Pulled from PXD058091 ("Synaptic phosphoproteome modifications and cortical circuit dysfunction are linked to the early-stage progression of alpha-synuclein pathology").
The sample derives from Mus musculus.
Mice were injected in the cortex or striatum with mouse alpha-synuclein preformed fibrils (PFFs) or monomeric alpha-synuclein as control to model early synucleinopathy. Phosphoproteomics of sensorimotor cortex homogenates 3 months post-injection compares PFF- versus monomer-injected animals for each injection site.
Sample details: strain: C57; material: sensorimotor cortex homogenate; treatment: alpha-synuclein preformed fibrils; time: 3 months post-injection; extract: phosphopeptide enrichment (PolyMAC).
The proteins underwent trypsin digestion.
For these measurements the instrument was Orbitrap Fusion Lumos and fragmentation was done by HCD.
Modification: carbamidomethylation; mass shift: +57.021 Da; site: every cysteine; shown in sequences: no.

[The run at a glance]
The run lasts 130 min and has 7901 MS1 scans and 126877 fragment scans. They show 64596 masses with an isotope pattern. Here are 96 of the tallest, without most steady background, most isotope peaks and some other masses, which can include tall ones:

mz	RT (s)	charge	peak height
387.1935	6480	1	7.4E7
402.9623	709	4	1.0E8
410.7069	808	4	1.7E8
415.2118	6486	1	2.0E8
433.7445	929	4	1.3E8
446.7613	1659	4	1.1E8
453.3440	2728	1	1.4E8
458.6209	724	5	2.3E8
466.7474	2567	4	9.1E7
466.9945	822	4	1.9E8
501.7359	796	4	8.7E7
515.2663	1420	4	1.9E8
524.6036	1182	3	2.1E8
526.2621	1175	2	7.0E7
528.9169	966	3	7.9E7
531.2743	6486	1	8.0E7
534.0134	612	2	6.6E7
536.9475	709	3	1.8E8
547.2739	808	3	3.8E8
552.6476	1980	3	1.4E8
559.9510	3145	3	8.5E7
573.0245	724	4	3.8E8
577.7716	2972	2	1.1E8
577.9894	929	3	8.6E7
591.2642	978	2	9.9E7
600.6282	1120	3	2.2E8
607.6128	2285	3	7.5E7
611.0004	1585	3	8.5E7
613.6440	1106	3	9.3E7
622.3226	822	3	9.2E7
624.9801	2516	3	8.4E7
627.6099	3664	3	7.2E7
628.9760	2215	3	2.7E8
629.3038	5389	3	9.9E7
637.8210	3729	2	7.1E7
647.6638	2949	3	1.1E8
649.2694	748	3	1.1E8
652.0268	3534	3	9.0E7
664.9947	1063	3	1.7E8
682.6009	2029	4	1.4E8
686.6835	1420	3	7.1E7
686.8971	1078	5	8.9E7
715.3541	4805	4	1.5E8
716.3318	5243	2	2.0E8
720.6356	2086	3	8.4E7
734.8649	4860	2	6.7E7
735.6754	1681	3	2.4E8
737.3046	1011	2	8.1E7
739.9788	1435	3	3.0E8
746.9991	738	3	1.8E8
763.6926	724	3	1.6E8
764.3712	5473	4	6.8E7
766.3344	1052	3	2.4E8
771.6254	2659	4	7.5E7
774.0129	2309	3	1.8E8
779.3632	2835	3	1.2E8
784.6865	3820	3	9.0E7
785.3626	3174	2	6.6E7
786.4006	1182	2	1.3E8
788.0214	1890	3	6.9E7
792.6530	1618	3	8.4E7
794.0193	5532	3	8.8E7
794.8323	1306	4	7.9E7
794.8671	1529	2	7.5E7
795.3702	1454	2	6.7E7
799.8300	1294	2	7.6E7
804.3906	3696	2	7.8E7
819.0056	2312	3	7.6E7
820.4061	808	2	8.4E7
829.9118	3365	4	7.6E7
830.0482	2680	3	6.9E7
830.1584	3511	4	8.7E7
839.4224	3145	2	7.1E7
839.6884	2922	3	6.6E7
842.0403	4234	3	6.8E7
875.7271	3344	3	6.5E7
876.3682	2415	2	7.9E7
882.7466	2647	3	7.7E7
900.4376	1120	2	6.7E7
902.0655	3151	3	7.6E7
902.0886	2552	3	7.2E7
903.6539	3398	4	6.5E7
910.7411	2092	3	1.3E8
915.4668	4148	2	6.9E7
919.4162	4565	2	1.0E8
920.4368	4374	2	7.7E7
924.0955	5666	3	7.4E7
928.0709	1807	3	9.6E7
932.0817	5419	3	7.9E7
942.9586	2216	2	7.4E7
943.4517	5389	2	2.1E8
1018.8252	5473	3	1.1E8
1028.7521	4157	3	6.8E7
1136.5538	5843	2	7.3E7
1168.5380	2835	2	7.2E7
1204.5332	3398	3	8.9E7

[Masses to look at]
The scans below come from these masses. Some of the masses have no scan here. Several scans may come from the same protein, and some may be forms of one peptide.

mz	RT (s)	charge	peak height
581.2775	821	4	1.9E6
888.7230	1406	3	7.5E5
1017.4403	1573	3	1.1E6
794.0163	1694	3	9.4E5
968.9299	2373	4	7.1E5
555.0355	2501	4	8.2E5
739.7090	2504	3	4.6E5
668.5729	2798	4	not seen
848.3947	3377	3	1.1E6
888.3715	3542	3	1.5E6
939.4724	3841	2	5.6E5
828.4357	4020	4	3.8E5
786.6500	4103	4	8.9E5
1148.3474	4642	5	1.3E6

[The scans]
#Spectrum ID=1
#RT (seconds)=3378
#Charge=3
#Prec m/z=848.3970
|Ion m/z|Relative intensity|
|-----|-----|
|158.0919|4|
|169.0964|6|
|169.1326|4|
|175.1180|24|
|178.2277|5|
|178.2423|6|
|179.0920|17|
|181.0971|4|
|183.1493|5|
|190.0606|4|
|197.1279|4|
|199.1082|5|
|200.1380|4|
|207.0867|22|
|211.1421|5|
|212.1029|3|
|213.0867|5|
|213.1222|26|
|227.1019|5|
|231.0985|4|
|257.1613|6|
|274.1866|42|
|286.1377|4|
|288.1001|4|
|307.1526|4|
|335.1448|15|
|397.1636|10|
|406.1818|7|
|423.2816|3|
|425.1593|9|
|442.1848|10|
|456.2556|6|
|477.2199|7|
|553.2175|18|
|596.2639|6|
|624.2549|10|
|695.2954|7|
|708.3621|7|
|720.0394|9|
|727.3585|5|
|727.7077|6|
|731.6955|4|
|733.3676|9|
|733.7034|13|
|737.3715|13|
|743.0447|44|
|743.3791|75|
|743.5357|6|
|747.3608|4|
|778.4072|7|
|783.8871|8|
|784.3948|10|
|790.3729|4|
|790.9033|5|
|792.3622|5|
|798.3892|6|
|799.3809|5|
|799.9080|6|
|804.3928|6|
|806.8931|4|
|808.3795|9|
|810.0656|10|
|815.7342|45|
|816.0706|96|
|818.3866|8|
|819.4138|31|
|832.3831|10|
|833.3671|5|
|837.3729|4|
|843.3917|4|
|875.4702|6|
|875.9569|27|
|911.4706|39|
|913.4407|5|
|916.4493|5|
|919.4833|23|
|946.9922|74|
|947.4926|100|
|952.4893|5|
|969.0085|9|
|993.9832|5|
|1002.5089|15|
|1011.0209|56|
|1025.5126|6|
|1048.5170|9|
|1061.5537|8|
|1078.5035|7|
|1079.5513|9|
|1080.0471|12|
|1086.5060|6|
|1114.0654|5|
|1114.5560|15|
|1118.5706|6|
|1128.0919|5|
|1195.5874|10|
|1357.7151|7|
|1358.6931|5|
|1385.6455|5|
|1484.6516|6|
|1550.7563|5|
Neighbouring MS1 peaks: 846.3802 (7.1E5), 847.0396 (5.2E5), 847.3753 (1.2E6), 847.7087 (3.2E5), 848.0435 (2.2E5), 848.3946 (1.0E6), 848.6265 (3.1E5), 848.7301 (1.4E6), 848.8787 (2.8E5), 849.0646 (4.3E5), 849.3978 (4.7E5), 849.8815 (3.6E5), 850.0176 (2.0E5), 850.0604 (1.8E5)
Assignment: S(ph)MSHQAAIASQRFEGTTSLGEVR
P(correct): 60%
Other candidates: SMS(ph)HQAAIASQRFEGTTSLGEVR, probability 40%
The peaks do not settle the modification site.
Source protein: Vacuolar protein sorting-associated protein 26B (Vps26b, Q8C0E2)
Annotated peaks, taking the likeliest candidate:
175.1180: y(1) +R
274.1866: y(2) +V
919.4833: y(9)
1048.5170: y(10) +E
1195.5874: y(11) +F
783.8871: y(14)(2+) +SQR
819.4138: y(15)(2+) +A
875.9569: y(16)(2+) +I
911.4706: y(17)(2+) +A
946.9922: y(18)(2+) +A
1011.0209: y(19)(2+) +Q
1079.5513: y(20)(2+) +H
720.0394: y(20)(3+)
158.0919: y(1)-17
257.1613: y(2)-17
1002.5089: y(19)-17(2+)
1114.0654: y(21)-18(2+)
1114.5560: y(21)-17(2+)
288.1001: b(3)-98
425.1593: b(4)-98
213.0867: b(4)-98(2+)
553.2175: b(5)-98
624.2549: b(6)-98
695.2954: b(7)-98
808.3795: b(8)-98
792.3622: b(15)-98(2+)
1086.5060: b(21)-98(2+)
815.7342: parent-98(3+)
286.1377: internal-GEV
784.3948: y(14)(2+)+i
816.0706: parent-98(3+)+i
947.4926: y(18)(2+)+i
1080.0471: y(20)(2+)+i

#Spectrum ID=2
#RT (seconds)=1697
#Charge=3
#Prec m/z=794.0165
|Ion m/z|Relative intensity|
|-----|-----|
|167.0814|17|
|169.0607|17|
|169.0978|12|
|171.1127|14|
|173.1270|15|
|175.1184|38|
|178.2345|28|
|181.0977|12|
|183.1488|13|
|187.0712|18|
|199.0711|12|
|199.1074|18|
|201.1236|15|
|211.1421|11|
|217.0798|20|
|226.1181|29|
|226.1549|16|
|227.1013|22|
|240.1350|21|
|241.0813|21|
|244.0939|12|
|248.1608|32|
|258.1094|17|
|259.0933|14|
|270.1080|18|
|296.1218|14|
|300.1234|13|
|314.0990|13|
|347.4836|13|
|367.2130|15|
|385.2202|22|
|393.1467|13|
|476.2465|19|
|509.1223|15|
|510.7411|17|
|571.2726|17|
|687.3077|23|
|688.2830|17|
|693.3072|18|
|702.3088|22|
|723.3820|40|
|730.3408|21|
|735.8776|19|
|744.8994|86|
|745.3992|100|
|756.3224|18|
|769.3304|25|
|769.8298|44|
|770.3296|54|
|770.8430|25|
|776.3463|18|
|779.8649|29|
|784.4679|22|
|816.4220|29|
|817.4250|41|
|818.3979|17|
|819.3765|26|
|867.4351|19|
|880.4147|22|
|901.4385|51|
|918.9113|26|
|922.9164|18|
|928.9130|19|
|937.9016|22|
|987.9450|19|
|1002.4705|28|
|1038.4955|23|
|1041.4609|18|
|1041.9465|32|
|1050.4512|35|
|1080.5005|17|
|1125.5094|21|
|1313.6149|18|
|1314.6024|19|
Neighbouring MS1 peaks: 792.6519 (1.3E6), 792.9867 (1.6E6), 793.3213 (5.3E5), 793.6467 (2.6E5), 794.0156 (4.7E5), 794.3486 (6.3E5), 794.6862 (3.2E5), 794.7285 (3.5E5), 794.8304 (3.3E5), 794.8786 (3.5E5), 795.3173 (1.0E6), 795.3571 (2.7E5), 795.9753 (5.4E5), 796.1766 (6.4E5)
Assignment: LPS(ph)EDSLSSASTSHSENSVHTK
P(correct): 40%
Other candidates: LPSEDS(ph)LSSASTSHSENSVHTK, probability 20%; LPSEDSLS(ph)SASTSHSENSVHTK, probability 15%; LPSEDSLSS(ph)ASTSHSENSVHTK, probability 10%
The peaks do not settle the modification site.
Source protein: Phosphatidylinositol-3,5-bisphosphate 3-phosphatase MTMR2 (Mtmr2, Q9Z2D1)
Annotated peaks, taking the likeliest candidate:
248.1608: y(2) +TK
385.2202: y(3) +H
901.4385: y(8)
1038.4955: y(9) +H
1125.5094: y(10) +S
1313.6149: y(12) +ST
779.8649: y(15)(2+) +SSA
756.3224: y(21)(3+)
211.1421: b(2) +LP
367.2130: y(3)-18
510.7411: y(9)-18(2+)
770.8430: y(15)-18(2+)
928.9130: y(18)-17(2+)
183.1488: a(2)

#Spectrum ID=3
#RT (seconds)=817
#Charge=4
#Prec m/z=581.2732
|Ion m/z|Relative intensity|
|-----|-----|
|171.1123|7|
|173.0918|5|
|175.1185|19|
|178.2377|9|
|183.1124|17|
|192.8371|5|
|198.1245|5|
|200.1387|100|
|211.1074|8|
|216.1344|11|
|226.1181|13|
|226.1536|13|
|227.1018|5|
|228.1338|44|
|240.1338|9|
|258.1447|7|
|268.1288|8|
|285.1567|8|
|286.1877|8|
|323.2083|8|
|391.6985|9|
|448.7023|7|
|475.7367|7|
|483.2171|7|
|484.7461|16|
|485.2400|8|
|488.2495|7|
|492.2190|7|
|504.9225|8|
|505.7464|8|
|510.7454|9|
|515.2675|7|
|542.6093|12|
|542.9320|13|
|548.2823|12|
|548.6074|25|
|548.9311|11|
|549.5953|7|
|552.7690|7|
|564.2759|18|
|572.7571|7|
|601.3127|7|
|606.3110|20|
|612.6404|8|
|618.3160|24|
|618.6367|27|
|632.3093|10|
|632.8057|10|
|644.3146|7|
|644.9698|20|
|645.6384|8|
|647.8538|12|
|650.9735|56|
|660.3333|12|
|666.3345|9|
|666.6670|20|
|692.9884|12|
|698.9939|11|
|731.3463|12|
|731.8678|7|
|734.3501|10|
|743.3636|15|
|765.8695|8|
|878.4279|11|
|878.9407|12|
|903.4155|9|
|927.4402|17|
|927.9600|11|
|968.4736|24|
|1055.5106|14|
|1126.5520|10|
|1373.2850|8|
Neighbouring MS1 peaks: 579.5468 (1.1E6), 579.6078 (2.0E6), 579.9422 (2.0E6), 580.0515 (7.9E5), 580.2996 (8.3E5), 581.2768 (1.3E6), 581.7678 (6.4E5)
Assignment: NLGSPPKS(ph)PTHASPQHTQTEK
P(correct): 80%
Other candidates: NLGS(ph)PPKSPTHASPQHTQTEK, probability 5%
The peaks do not settle the modification site.
Source protein: Bridge-like lipid transfer protein family member 3B (Bltp3b, A2RSJ4)
Annotated peaks, taking the likeliest candidate:
606.3110: y(5)
743.3636: y(6) +H
968.4736: y(8) +PQ
484.7461: y(8)(2+)
1055.5106: y(9) +S
1126.5520: y(10) +A
632.3093: y(11)(2+) +H
731.3463: y(13)(2+) +PT
927.4402: y(16)(2+) +PKS(ph)
650.9735: y(17)(3+) +P
698.9939: y(19)(3+) +GS
552.7690: y(20)(4+) +L
228.1338: b(2) +NL
285.1567: b(3) +G
258.1447: y(2)-18
475.7367: y(8)-18(2+)
765.8695: y(14)-98(2+)
878.4279: y(16)-98(2+)
211.1074: b(2)-17
268.1288: b(3)-17
548.2823: b(6)-18
200.1387: a(2)
171.1123: internal-LG
198.1245: internal-PQ-28
226.1181: internal-PQ
226.1536: internal-PK
323.2083: internal-PPK
632.8057: y(11)(2+)+i

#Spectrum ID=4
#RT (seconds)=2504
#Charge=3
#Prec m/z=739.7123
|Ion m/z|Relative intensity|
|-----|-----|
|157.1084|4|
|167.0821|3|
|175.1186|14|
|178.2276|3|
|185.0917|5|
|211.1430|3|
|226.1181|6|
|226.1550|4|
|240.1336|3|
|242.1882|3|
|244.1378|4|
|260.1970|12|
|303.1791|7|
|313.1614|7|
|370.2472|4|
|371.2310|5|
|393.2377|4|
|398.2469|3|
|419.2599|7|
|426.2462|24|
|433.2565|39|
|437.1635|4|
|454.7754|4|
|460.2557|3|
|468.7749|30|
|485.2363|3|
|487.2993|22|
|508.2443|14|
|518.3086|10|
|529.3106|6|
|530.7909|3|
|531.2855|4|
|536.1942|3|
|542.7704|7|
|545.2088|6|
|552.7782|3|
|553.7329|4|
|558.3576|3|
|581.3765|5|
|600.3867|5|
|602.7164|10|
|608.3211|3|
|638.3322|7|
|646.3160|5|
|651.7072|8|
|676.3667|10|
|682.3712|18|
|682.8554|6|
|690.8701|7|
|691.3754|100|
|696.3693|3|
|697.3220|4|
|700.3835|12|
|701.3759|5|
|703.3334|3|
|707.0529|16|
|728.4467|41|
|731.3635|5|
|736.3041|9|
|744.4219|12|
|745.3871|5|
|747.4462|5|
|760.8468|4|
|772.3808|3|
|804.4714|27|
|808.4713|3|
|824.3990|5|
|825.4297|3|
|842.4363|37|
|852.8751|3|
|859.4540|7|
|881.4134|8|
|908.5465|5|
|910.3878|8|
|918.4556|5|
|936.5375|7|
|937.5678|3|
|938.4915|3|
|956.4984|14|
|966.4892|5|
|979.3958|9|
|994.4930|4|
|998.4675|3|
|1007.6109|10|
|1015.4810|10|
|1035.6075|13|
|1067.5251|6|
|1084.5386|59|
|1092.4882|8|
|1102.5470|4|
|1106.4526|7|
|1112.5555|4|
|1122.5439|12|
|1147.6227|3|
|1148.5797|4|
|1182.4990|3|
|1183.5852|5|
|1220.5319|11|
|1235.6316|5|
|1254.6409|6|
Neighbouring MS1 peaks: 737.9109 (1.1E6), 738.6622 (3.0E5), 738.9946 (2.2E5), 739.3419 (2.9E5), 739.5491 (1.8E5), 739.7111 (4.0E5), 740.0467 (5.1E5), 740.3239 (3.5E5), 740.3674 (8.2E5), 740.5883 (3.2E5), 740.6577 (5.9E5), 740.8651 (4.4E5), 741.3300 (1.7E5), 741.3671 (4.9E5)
Assignment: RPLTLFHAVPS(ph)TEKQEQR
P(correct): 85%
Other candidates: RPLTLFHAVPST(ph)EKQEQR, probability 5%
The peaks do not settle the modification site.
Source protein: Rho GTPase-activating protein 26 (Arhgap26, Q6ZQ82)
Annotated peaks, taking the likeliest candidate:
175.1186: y(1) +R
303.1791: y(2) +Q
918.4556: y(7)
1182.4990: y(9) +PS(ph)
581.3765: b(5)
728.4467: b(6) +F
433.2565: b(7)(2+) +H
936.5375: b(8) +A
468.7749: b(8)(2+)
1035.6075: b(9) +V
518.3086: b(9)(2+)
157.1084: y(1)-18
1084.5386: y(9)-98
542.7704: y(9)-98(2+)
1254.6409: y(11)-98
460.2557: b(8)-17(2+)
908.5465: a(8)
1007.6109: a(9)
707.0529: parent-98(3+)

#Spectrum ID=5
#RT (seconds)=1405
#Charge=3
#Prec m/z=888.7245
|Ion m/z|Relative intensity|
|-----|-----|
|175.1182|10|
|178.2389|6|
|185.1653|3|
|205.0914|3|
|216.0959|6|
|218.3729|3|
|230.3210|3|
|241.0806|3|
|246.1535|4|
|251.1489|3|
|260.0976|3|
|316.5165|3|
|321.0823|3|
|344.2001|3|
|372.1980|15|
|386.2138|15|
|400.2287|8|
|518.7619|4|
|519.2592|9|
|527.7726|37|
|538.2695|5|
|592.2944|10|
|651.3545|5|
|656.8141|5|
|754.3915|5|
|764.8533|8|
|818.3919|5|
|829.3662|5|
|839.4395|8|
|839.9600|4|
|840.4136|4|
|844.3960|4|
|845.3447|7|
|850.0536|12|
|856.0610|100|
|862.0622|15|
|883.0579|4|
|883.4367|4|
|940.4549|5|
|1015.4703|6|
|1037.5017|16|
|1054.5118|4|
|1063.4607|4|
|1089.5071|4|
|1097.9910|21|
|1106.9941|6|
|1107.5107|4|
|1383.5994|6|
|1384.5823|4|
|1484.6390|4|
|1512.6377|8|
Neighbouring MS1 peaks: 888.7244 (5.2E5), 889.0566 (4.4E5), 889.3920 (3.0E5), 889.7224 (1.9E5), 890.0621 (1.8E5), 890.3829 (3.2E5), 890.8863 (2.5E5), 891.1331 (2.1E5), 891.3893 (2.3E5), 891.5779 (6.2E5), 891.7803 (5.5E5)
Assignment: SQRPS(ph)LEEESEEEPGEGGTRPGAR
P(correct): 98%
Source protein: Protein phosphatase 1 regulatory subunit 3E (Ppp1r3e, Q8BRJ4)
Annotated peaks:
175.1182: y(1) +R
246.1535: y(2) +A
400.2287: y(4) +PG
386.2138: y(8)(2+)
527.7726: y(11)(2+) +PGE
592.2944: y(12)(2+) +E
656.8141: y(13)(2+) +E
764.8533: y(15)(2+) +SE
829.3662: y(16)(2+) +E
216.0959: b(2) +SQ
372.1980: b(3) +R
754.3915: y(8)-17
883.4367: y(9)-17
940.4549: y(10)-17
1037.5017: y(11)-17
518.7619: y(11)-18(2+)
519.2592: y(11)-17(2+)
1097.9910: y(21)-98(2+)
538.2695: b(5)-98
651.3545: b(6)-98
1383.5994: b(12)-98
1512.6377: b(13)-98
845.3447: b(14)-18(2+)
344.2001: a(3)
856.0610: parent-98(3+)

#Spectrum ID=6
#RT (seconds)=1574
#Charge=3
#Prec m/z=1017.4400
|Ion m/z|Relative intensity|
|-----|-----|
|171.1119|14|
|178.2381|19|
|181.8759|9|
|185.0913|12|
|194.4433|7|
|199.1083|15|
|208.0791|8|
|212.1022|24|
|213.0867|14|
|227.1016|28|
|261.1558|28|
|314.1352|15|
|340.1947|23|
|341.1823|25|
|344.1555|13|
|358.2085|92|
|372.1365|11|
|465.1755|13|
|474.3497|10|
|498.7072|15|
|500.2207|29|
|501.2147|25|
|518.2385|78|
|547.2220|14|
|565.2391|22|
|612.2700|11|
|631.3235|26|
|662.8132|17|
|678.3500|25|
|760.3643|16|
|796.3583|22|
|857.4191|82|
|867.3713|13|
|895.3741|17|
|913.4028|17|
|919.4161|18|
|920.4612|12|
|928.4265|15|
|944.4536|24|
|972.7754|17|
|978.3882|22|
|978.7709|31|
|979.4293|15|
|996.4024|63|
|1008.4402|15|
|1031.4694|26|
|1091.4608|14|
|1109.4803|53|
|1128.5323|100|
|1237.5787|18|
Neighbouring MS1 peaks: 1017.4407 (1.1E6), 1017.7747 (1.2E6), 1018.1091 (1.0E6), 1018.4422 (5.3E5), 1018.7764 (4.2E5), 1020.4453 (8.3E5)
Assignment: TPDGGHSSQEIKSETSS(ph)NPSSPEICPNK
P(correct): 40%
Other candidates: TPDGGHSSQEIKSETS(ph)SNPSSPEICPNK, probability 30%; TPDGGHSSQEIKSET(ph)SSNPSSPEICPNK, probability 15%; TPDGGHSSQEIKS(ph)ETSSNPSSPEICPNK, probability 10%
The peaks do not settle the modification site.
Source protein: Rap1 GTPase-activating protein 2 (Rap1gap2, Q5SVL6)
Annotated peaks, taking the likeliest candidate:
261.1558: y(2) +NK
358.2085: y(3) +P
518.2385: y(4) +C
631.3235: y(5) +I
760.3643: y(6) +E
857.4191: y(7) +P
944.4536: y(8) +S
1031.4694: y(9) +S
1128.5323: y(10) +P
199.1083: b(2) +TP
314.1352: b(3) +D
565.2391: b(6) +GGH
867.3713: b(9) +SSQ
996.4024: b(10) +E
498.7072: b(10)(2+)
1109.4803: b(11) +I
1237.5787: b(12) +K
662.8132: b(13)(2+) +S
341.1823: y(3)-17
501.2147: y(4)-17
547.2220: b(6)-18
978.3882: b(10)-18
1091.4608: b(11)-18
171.1119: a(2)
185.0913: internal-PS
212.1022: internal-NP
213.0867: internal-PD
227.1016: internal-PE
372.1365: internal-CPN
500.2207: internal-PEIC

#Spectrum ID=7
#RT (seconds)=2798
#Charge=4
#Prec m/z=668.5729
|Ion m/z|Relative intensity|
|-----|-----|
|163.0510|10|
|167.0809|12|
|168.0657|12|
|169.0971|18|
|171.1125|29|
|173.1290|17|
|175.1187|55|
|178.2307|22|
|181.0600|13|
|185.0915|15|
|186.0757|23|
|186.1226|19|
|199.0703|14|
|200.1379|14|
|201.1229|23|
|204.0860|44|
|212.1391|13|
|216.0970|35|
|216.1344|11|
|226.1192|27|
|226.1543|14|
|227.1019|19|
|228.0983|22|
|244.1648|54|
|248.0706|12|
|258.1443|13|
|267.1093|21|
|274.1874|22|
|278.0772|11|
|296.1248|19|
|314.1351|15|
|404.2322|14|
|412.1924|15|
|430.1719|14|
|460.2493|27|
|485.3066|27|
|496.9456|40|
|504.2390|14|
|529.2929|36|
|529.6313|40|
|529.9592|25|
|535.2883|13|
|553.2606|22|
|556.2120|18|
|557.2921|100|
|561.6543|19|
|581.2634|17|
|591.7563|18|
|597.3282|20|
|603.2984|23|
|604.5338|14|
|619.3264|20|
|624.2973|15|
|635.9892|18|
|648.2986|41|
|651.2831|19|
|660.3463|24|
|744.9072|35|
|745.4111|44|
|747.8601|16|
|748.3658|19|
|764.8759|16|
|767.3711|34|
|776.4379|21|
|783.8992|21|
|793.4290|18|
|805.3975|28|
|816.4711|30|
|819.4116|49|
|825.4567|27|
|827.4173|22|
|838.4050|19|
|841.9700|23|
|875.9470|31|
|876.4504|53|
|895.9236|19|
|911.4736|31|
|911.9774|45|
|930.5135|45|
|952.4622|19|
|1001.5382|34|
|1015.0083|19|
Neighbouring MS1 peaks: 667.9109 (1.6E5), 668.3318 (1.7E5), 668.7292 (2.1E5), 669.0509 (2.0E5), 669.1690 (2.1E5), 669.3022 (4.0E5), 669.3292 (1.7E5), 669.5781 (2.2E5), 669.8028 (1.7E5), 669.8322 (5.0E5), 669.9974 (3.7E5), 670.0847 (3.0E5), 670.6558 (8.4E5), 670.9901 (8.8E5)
Assignment: KSMS(ph)HQAAIASQRFEGTTSLGEVR
P(correct): 85%
Other candidates: KS(ph)MSHQAAIASQRFEGTTSLGEVR, probability 5%
The peaks do not settle the modification site.
Source protein: Vacuolar protein sorting-associated protein 26B (Vps26b, Q8C0E2)
Annotated peaks, taking the likeliest candidate:
175.1187: y(1) +R
274.1874: y(2) +V
460.2493: y(4) +GE
783.8992: y(14)(2+)
819.4116: y(15)(2+) +A
875.9470: y(16)(2+) +I
911.4736: y(17)(2+) +A
216.1344: b(2) +KS
553.2606: b(5)-98
412.1924: b(8)-98(2+)
876.4504: y(16)(2+)+i
911.9774: y(17)(2+)+i

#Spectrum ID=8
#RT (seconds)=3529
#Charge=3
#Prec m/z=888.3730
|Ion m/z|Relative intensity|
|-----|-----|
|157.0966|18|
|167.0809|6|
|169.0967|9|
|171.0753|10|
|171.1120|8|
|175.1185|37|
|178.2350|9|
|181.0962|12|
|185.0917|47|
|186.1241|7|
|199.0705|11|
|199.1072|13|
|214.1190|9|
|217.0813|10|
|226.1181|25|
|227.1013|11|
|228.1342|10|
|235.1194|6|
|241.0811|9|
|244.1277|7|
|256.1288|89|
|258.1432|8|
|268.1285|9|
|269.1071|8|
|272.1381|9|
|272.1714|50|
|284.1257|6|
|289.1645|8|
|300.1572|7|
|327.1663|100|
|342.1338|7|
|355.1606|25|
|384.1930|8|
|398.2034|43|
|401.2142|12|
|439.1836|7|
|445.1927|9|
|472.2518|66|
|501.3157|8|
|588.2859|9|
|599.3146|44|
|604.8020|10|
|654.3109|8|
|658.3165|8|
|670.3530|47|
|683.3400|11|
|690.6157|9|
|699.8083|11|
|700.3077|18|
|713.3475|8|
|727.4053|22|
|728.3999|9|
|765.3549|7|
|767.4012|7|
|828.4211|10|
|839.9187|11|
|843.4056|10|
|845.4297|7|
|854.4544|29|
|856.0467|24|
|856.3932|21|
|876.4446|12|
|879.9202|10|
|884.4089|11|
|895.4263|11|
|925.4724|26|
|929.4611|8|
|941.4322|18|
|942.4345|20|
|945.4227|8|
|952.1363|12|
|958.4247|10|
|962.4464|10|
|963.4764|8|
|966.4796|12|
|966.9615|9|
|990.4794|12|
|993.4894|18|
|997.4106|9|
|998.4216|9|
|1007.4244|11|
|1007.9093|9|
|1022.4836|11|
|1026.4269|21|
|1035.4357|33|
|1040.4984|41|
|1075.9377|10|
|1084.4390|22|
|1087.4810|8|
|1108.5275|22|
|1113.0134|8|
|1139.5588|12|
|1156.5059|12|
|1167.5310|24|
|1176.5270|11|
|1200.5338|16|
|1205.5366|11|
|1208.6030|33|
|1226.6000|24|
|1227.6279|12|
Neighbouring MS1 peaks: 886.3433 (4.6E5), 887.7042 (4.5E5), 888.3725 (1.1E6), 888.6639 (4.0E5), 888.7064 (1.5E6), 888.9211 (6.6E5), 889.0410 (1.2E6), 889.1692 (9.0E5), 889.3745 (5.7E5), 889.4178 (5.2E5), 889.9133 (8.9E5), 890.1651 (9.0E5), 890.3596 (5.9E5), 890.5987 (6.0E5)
Assignment: AAAAAVGPGLGS(ph)GPGDS(ph)PEGPEADAPER
P(correct): 90%
Source protein: Vacuolar protein sorting-associated protein 51 homolog (Vps51, Q3UVL4)
Annotated peaks:
175.1185: y(1) +R
401.2142: y(3) +PE
472.2518: y(4) +A
658.3165: y(6) +AD
884.4089: y(8) +PE
941.4322: y(9) +G
1167.5310: y(11) +PE
214.1190: b(3) +AAA
186.1241: a(3)
942.4345: y(9)+i

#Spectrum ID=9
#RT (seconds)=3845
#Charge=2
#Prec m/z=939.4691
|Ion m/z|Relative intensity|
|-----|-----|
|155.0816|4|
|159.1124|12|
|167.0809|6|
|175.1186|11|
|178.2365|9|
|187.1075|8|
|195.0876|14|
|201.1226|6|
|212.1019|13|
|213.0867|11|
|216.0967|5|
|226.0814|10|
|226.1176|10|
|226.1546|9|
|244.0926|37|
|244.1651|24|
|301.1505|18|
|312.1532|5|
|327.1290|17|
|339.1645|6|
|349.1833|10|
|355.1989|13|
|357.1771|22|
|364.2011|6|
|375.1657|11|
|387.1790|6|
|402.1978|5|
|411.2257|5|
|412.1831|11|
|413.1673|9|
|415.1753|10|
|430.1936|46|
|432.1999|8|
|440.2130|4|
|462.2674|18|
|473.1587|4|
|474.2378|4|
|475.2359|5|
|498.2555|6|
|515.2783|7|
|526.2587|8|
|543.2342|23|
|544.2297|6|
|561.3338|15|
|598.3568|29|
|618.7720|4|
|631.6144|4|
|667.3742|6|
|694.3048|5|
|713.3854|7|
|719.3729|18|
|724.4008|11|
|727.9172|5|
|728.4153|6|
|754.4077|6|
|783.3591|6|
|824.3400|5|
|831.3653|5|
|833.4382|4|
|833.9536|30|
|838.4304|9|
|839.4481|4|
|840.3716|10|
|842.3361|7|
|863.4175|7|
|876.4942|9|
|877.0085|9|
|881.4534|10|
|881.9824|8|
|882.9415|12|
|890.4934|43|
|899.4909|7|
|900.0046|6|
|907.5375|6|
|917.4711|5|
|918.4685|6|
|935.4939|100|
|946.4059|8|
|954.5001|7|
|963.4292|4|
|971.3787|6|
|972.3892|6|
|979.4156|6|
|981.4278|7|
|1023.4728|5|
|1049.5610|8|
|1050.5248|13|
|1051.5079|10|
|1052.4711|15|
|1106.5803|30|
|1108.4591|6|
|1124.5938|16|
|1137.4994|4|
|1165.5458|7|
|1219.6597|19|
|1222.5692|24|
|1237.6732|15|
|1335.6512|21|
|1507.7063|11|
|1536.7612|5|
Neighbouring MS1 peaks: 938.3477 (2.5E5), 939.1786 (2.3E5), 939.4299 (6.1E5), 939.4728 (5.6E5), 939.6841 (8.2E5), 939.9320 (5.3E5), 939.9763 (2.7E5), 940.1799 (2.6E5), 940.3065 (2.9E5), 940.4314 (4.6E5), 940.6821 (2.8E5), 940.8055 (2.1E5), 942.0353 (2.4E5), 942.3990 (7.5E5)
Assignment: SVNEILGLAESS(ph)PKEPK
P(correct): 95%
Other candidates: SVNEILGLAES(ph)SPKEPK, probability 5%
The peaks do not settle the modification site.
Source protein: Caspase activity and apoptosis inhibitor 1 (Caap1, Q8VDY9)
Annotated peaks, taking the likeliest candidate:
244.1651: y(2) +PK
598.3568: y(5) +PKE
981.4278: y(8) +ESS(ph)
1052.4711: y(9) +A
1165.5458: y(10) +L
1222.5692: y(11) +G
1335.6512: y(12) +L
187.1075: b(2) +SV
301.1505: b(3) +N
430.1936: b(4) +E
713.3854: b(7) +ILG
226.1546: y(2)-18
355.1989: y(3)-18
667.3742: y(6)-98
754.4077: y(7)-98
963.4292: y(8)-18
954.5001: y(9)-98
1124.5938: y(11)-98
1237.6732: y(12)-98
412.1831: b(4)-18
413.1673: b(4)-17
159.1124: a(2)
402.1978: a(4)
339.1645: internal-NEI-18
357.1771: internal-NEI
Another precursor seems to contribute: HGGYQPSDEHKTDLNPDNLQGGDDLDPNYVLSSR [z=4] - y(1) 175.1186, b(2) 195.0876, y(3) 349.1833, b(4) 415.1753, y(4) 462.2674, b(5) 543.2342, y(5) 561.3338, y(6) 724.4008, b(8) 842.3361, y(8) 935.4939, b(9) 971.3787, y(9) 1050.5248, y(14) 1507.7063

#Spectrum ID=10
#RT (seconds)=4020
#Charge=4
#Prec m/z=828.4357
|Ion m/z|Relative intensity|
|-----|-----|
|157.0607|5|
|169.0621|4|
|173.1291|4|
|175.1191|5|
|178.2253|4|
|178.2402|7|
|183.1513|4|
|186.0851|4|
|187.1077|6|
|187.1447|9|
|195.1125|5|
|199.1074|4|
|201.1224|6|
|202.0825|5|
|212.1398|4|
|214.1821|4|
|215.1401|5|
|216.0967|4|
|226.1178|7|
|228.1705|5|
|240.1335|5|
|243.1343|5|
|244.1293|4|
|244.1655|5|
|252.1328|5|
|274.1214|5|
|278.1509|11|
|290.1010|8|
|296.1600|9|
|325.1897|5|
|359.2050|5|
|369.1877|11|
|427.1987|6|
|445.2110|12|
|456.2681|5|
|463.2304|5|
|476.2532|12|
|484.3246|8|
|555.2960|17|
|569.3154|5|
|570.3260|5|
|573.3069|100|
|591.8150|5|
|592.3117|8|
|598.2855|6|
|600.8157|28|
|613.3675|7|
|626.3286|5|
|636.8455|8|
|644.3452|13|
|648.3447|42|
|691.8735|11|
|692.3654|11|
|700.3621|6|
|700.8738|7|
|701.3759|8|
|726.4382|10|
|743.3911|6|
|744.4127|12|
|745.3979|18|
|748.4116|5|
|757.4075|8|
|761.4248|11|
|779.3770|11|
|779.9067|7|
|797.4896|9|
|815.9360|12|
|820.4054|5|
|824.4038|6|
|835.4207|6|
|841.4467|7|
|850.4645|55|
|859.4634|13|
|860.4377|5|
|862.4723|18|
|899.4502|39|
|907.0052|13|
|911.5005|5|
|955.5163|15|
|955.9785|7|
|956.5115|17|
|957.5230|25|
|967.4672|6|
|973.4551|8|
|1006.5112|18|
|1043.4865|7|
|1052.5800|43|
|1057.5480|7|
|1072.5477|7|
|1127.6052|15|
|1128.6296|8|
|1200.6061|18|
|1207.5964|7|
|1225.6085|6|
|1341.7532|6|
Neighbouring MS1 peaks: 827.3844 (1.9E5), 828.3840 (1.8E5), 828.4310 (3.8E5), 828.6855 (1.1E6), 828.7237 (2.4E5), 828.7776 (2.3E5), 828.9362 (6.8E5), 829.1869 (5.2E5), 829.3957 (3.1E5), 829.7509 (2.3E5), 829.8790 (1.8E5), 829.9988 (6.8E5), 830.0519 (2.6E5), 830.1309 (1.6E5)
Assignment: VKKQELANSSDVTLPDRPLS(ph)PPLTAPPTMK
P(correct): 99%
Source protein: Rap1 GTPase-activating protein 2 (Rap1gap2, Q5SVL6)
Annotated peaks:
278.1509: y(2) +MK
476.2532: y(4) +PT
573.3069: y(5) +P
644.3452: y(6) +A
745.3979: y(7) +T
955.5163: y(9) +PL
1052.5800: y(10) +P
899.4502: y(16)(2+)
955.9785: y(17)(2+) +L
1006.5112: y(18)(2+) +T
228.1705: b(2) +VK
484.3246: b(4) +KQ
613.3675: b(5) +E
726.4382: b(6) +L
797.4896: b(7) +A
456.2681: b(8)(2+) +N
1200.6061: b(11) +SSD
600.8157: b(11)(2+)
700.8738: b(13)(2+) +VT
757.4075: b(14)(2+) +L
555.2960: y(5)-18
626.3286: y(6)-18
841.4467: y(8)-17
744.4127: y(14)-98(2+)
850.4645: y(16)-98(2+)
907.0052: y(17)-98(2+)
957.5230: y(18)-98(2+)
591.8150: b(11)-18(2+)
592.3117: b(11)-17(2+)
691.8735: b(13)-18(2+)
692.3654: b(13)-17(2+)
748.4116: b(14)-18(2+)
173.1291: internal-VT-28
186.0851: internal-AN
187.1447: internal-TL-28
195.1125: internal-PP
199.1074: internal-PT
201.1224: internal-VT
202.0825: internal-NS
215.1401: internal-TL
243.1343: internal-EL
296.1600: internal-PPT
369.1877: internal-PDR
427.1987: internal-PPTM
701.3759: b(13)(2+)+i
956.5115: y(9)+i

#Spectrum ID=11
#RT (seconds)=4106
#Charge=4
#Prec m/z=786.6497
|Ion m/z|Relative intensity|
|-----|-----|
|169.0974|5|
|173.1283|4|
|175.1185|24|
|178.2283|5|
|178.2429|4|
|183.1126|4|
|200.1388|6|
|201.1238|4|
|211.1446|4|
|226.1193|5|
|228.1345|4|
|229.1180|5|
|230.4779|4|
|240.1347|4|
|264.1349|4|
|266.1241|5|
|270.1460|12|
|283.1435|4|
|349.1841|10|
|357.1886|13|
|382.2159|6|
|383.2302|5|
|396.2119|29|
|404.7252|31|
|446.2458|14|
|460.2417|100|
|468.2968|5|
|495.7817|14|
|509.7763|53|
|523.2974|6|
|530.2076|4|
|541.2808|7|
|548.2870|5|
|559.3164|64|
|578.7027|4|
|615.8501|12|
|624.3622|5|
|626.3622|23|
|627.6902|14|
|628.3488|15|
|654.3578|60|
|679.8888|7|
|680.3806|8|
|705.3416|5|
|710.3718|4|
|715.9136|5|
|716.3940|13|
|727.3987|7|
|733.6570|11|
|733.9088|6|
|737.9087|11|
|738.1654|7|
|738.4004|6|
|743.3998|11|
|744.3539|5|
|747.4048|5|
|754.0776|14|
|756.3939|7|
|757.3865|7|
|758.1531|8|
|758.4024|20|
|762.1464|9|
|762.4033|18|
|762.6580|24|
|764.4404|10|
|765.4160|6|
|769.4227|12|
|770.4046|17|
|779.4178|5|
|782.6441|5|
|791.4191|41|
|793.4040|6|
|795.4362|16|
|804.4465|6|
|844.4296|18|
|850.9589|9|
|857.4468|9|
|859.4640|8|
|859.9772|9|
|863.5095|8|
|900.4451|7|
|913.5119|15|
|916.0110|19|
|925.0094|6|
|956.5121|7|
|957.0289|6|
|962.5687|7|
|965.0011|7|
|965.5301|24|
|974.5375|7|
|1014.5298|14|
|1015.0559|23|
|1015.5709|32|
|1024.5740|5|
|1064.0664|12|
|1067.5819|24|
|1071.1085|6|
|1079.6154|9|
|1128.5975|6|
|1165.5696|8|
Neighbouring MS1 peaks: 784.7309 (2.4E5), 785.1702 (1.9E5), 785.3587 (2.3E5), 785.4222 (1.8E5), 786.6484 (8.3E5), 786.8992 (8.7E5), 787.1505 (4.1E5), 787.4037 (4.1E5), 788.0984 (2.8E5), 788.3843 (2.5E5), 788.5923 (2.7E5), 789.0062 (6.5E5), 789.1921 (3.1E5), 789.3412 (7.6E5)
Assignment: RAEPSLHQVVLQPSRLS(ph)PLTQS(ph)PLSSR
P(correct): 80%
Other candidates: RAEPSLHQVVLQPS(ph)RLSPLTQS(ph)PLSSR, probability 15%
The peaks do not settle the modification site.
Source protein: Protein turtle homolog B (Igsf9b, E9PZ19)
Annotated peaks, taking the likeliest candidate:
175.1185: y(1) +R
349.1841: y(3) +SS
559.3164: y(5) +PL
1165.5696: y(10)
357.1886: b(3) +RAE
541.2808: b(5) +PS
654.3578: b(6) +L
791.4191: b(7) +H
396.2119: b(7)(2+)
460.2417: b(8)(2+) +Q
509.7763: b(9)(2+) +V
615.8501: b(11)(2+) +VL
679.8888: b(12)(2+) +Q
628.3488: y(6)-98
756.3939: y(7)-98
857.4468: y(8)-98
1067.5819: y(10)-98
844.4296: y(15)-98(2+)
965.0011: y(17)-98(2+)
1014.5298: y(18)-98(2+)
1064.0664: y(19)-98(2+)
626.3622: a(6)
762.1464: parent-98(4+)
173.1283: internal-SL-28
183.1126: internal-SL-18
200.1388: internal-QV-28
201.1238: internal-SL
211.1446: internal-PL
226.1193: internal-QP
228.1345: internal-QV
266.1241: internal-HQ
762.4033: parent-98(4+)+i
762.6580: parent-98(4+)+2i

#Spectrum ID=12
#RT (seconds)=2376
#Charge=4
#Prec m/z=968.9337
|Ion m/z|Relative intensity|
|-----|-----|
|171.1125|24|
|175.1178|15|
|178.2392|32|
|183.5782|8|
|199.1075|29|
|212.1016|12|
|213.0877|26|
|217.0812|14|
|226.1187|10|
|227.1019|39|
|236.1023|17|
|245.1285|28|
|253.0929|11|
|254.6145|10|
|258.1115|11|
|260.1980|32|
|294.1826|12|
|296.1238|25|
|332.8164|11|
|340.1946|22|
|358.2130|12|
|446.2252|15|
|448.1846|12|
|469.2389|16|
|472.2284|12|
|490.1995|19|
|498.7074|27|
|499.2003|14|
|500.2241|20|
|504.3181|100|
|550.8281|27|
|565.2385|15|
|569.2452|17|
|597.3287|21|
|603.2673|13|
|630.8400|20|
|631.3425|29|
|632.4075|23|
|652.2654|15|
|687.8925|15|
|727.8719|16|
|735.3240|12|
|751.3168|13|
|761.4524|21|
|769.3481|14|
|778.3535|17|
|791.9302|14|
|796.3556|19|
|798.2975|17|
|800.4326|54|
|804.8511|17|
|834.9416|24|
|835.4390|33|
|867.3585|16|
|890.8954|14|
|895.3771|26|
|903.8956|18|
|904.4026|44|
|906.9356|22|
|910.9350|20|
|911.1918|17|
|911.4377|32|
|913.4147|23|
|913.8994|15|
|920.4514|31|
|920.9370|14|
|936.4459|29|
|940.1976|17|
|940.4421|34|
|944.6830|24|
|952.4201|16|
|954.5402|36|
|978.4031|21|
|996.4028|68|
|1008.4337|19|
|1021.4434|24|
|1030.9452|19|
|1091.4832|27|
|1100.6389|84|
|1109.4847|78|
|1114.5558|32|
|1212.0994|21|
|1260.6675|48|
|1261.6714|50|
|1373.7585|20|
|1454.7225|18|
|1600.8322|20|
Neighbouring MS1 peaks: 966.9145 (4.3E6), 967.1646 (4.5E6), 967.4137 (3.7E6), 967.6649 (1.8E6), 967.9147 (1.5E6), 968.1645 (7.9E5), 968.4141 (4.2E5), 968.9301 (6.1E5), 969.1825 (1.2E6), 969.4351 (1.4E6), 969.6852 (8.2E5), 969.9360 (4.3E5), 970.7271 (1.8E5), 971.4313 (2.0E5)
Assignment: TPDGGHSSQEIKSETSS(ph)NPSS(ph)PEICPNKEKPFIK
P(correct): 20%
Other candidates: TPDGGHSSQEIKSETS(ph)SNPSS(ph)PEICPNKEKPFIK, probability 20%; TPDGGHSSQEIKSETSSNPS(ph)S(ph)PEICPNKEKPFIK, probability 15%; TPDGGHSSQEIKS(ph)ETSSNPSS(ph)PEICPNKEKPFIK, probability 15%
The peaks do not settle the modification site.
Source protein: Rap1 GTPase-activating protein 2 (Rap1gap2, Q5SVL6), if the peptide is right
Annotated peaks, taking the likeliest candidate:
260.1980: y(2) +IK
504.3181: y(4) +PF
632.4075: y(5) +K
761.4524: y(6) +E
1100.6389: y(9) +PNK
550.8281: y(9)(2+)
1260.6675: y(10) +C
630.8400: y(10)(2+)
1373.7585: y(11) +I
800.4326: y(13)(2+) +PE
199.1075: b(2) +TP
565.2385: b(6)
652.2654: b(7) +S
867.3585: b(9) +SQ
996.4028: b(10) +E
498.7074: b(10)(2+)
1109.4847: b(11) +I
791.9302: y(13)-17(2+)
834.9416: y(14)-98(2+)
296.1238: b(3)-18
978.4031: b(10)-18
490.1995: b(10)-17(2+)
1091.4832: b(11)-18
769.3481: b(15)-17(2+)
171.1125: a(2)
212.1016: internal-NP
213.0877: internal-PD
217.0812: internal-SE
227.1019: internal-PE
245.1285: internal-PF
340.1946: internal-PNK
358.2130: internal-PFI
446.2252: internal-KSET
469.2389: internal-PNKE
500.2241: internal-CPNK
631.3425: y(10)(2+)+i
835.4390: y(14)-98(2+)+i
1261.6714: y(10)+i

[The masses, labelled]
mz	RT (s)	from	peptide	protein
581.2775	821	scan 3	NLGSPPKS(ph)PTHASPQHTQTEK (site uncertain)	Bltp3b
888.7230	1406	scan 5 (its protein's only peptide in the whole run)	SQRPS(ph)LEEESEEEPGEGGTRPGAR	Ppp1r3e (rests on one peptide)
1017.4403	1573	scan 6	TPDGGHSSQEIKSETSS(ph)NPSSPEICPNK (site uncertain)	Rap1gap2
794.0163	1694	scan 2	LPS(ph)EDSLSSASTSHSENSVHTK (site uncertain)	Mtmr2
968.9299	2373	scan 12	TPDGGHSSQEIKSETSS(ph)NPSS(ph)PEICPNKEKPFIK (only a guess)	Rap1gap2, if the peptide is right
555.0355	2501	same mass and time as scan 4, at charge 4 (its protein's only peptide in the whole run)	RPLTLFHAVPS(ph)TEKQEQR (site uncertain)	Arhgap26 (rests on one peptide)
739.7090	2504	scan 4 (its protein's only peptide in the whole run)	RPLTLFHAVPS(ph)TEKQEQR (site uncertain)	Arhgap26 (rests on one peptide)
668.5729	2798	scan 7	KSMS(ph)HQAAIASQRFEGTTSLGEVR (site uncertain)	Vps26b
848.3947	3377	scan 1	S(ph)MSHQAAIASQRFEGTTSLGEVR (site uncertain)	Vps26b
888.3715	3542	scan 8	AAAAAVGPGLGS(ph)GPGDS(ph)PEGPEADAPER	Vps51
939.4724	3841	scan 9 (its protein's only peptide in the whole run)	SVNEILGLAESS(ph)PKEPK (site uncertain)	Caap1 (rests on one peptide)
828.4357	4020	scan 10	VKKQELANSSDVTLPDRPLS(ph)PPLTAPPTMK	Rap1gap2
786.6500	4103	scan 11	RAEPSLHQVVLQPSRLS(ph)PLTQS(ph)PLSSR (site uncertain)	Igsf9b
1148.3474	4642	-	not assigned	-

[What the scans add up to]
- Scans 1 and 7: 2 peptides of Vacuolar protein sorting-associated protein 26B (Vps26b, Q8C0E2). These scans cover residues 301-324 of its 336 residues.
- Scans 6 and 10: 2 peptides of Rap1 GTPase-activating protein 2 (Rap1gap2, Q5SVL6). These scans cover residues 7-36 and 574-601 of its 712 residues. Scan 12 may belong here too.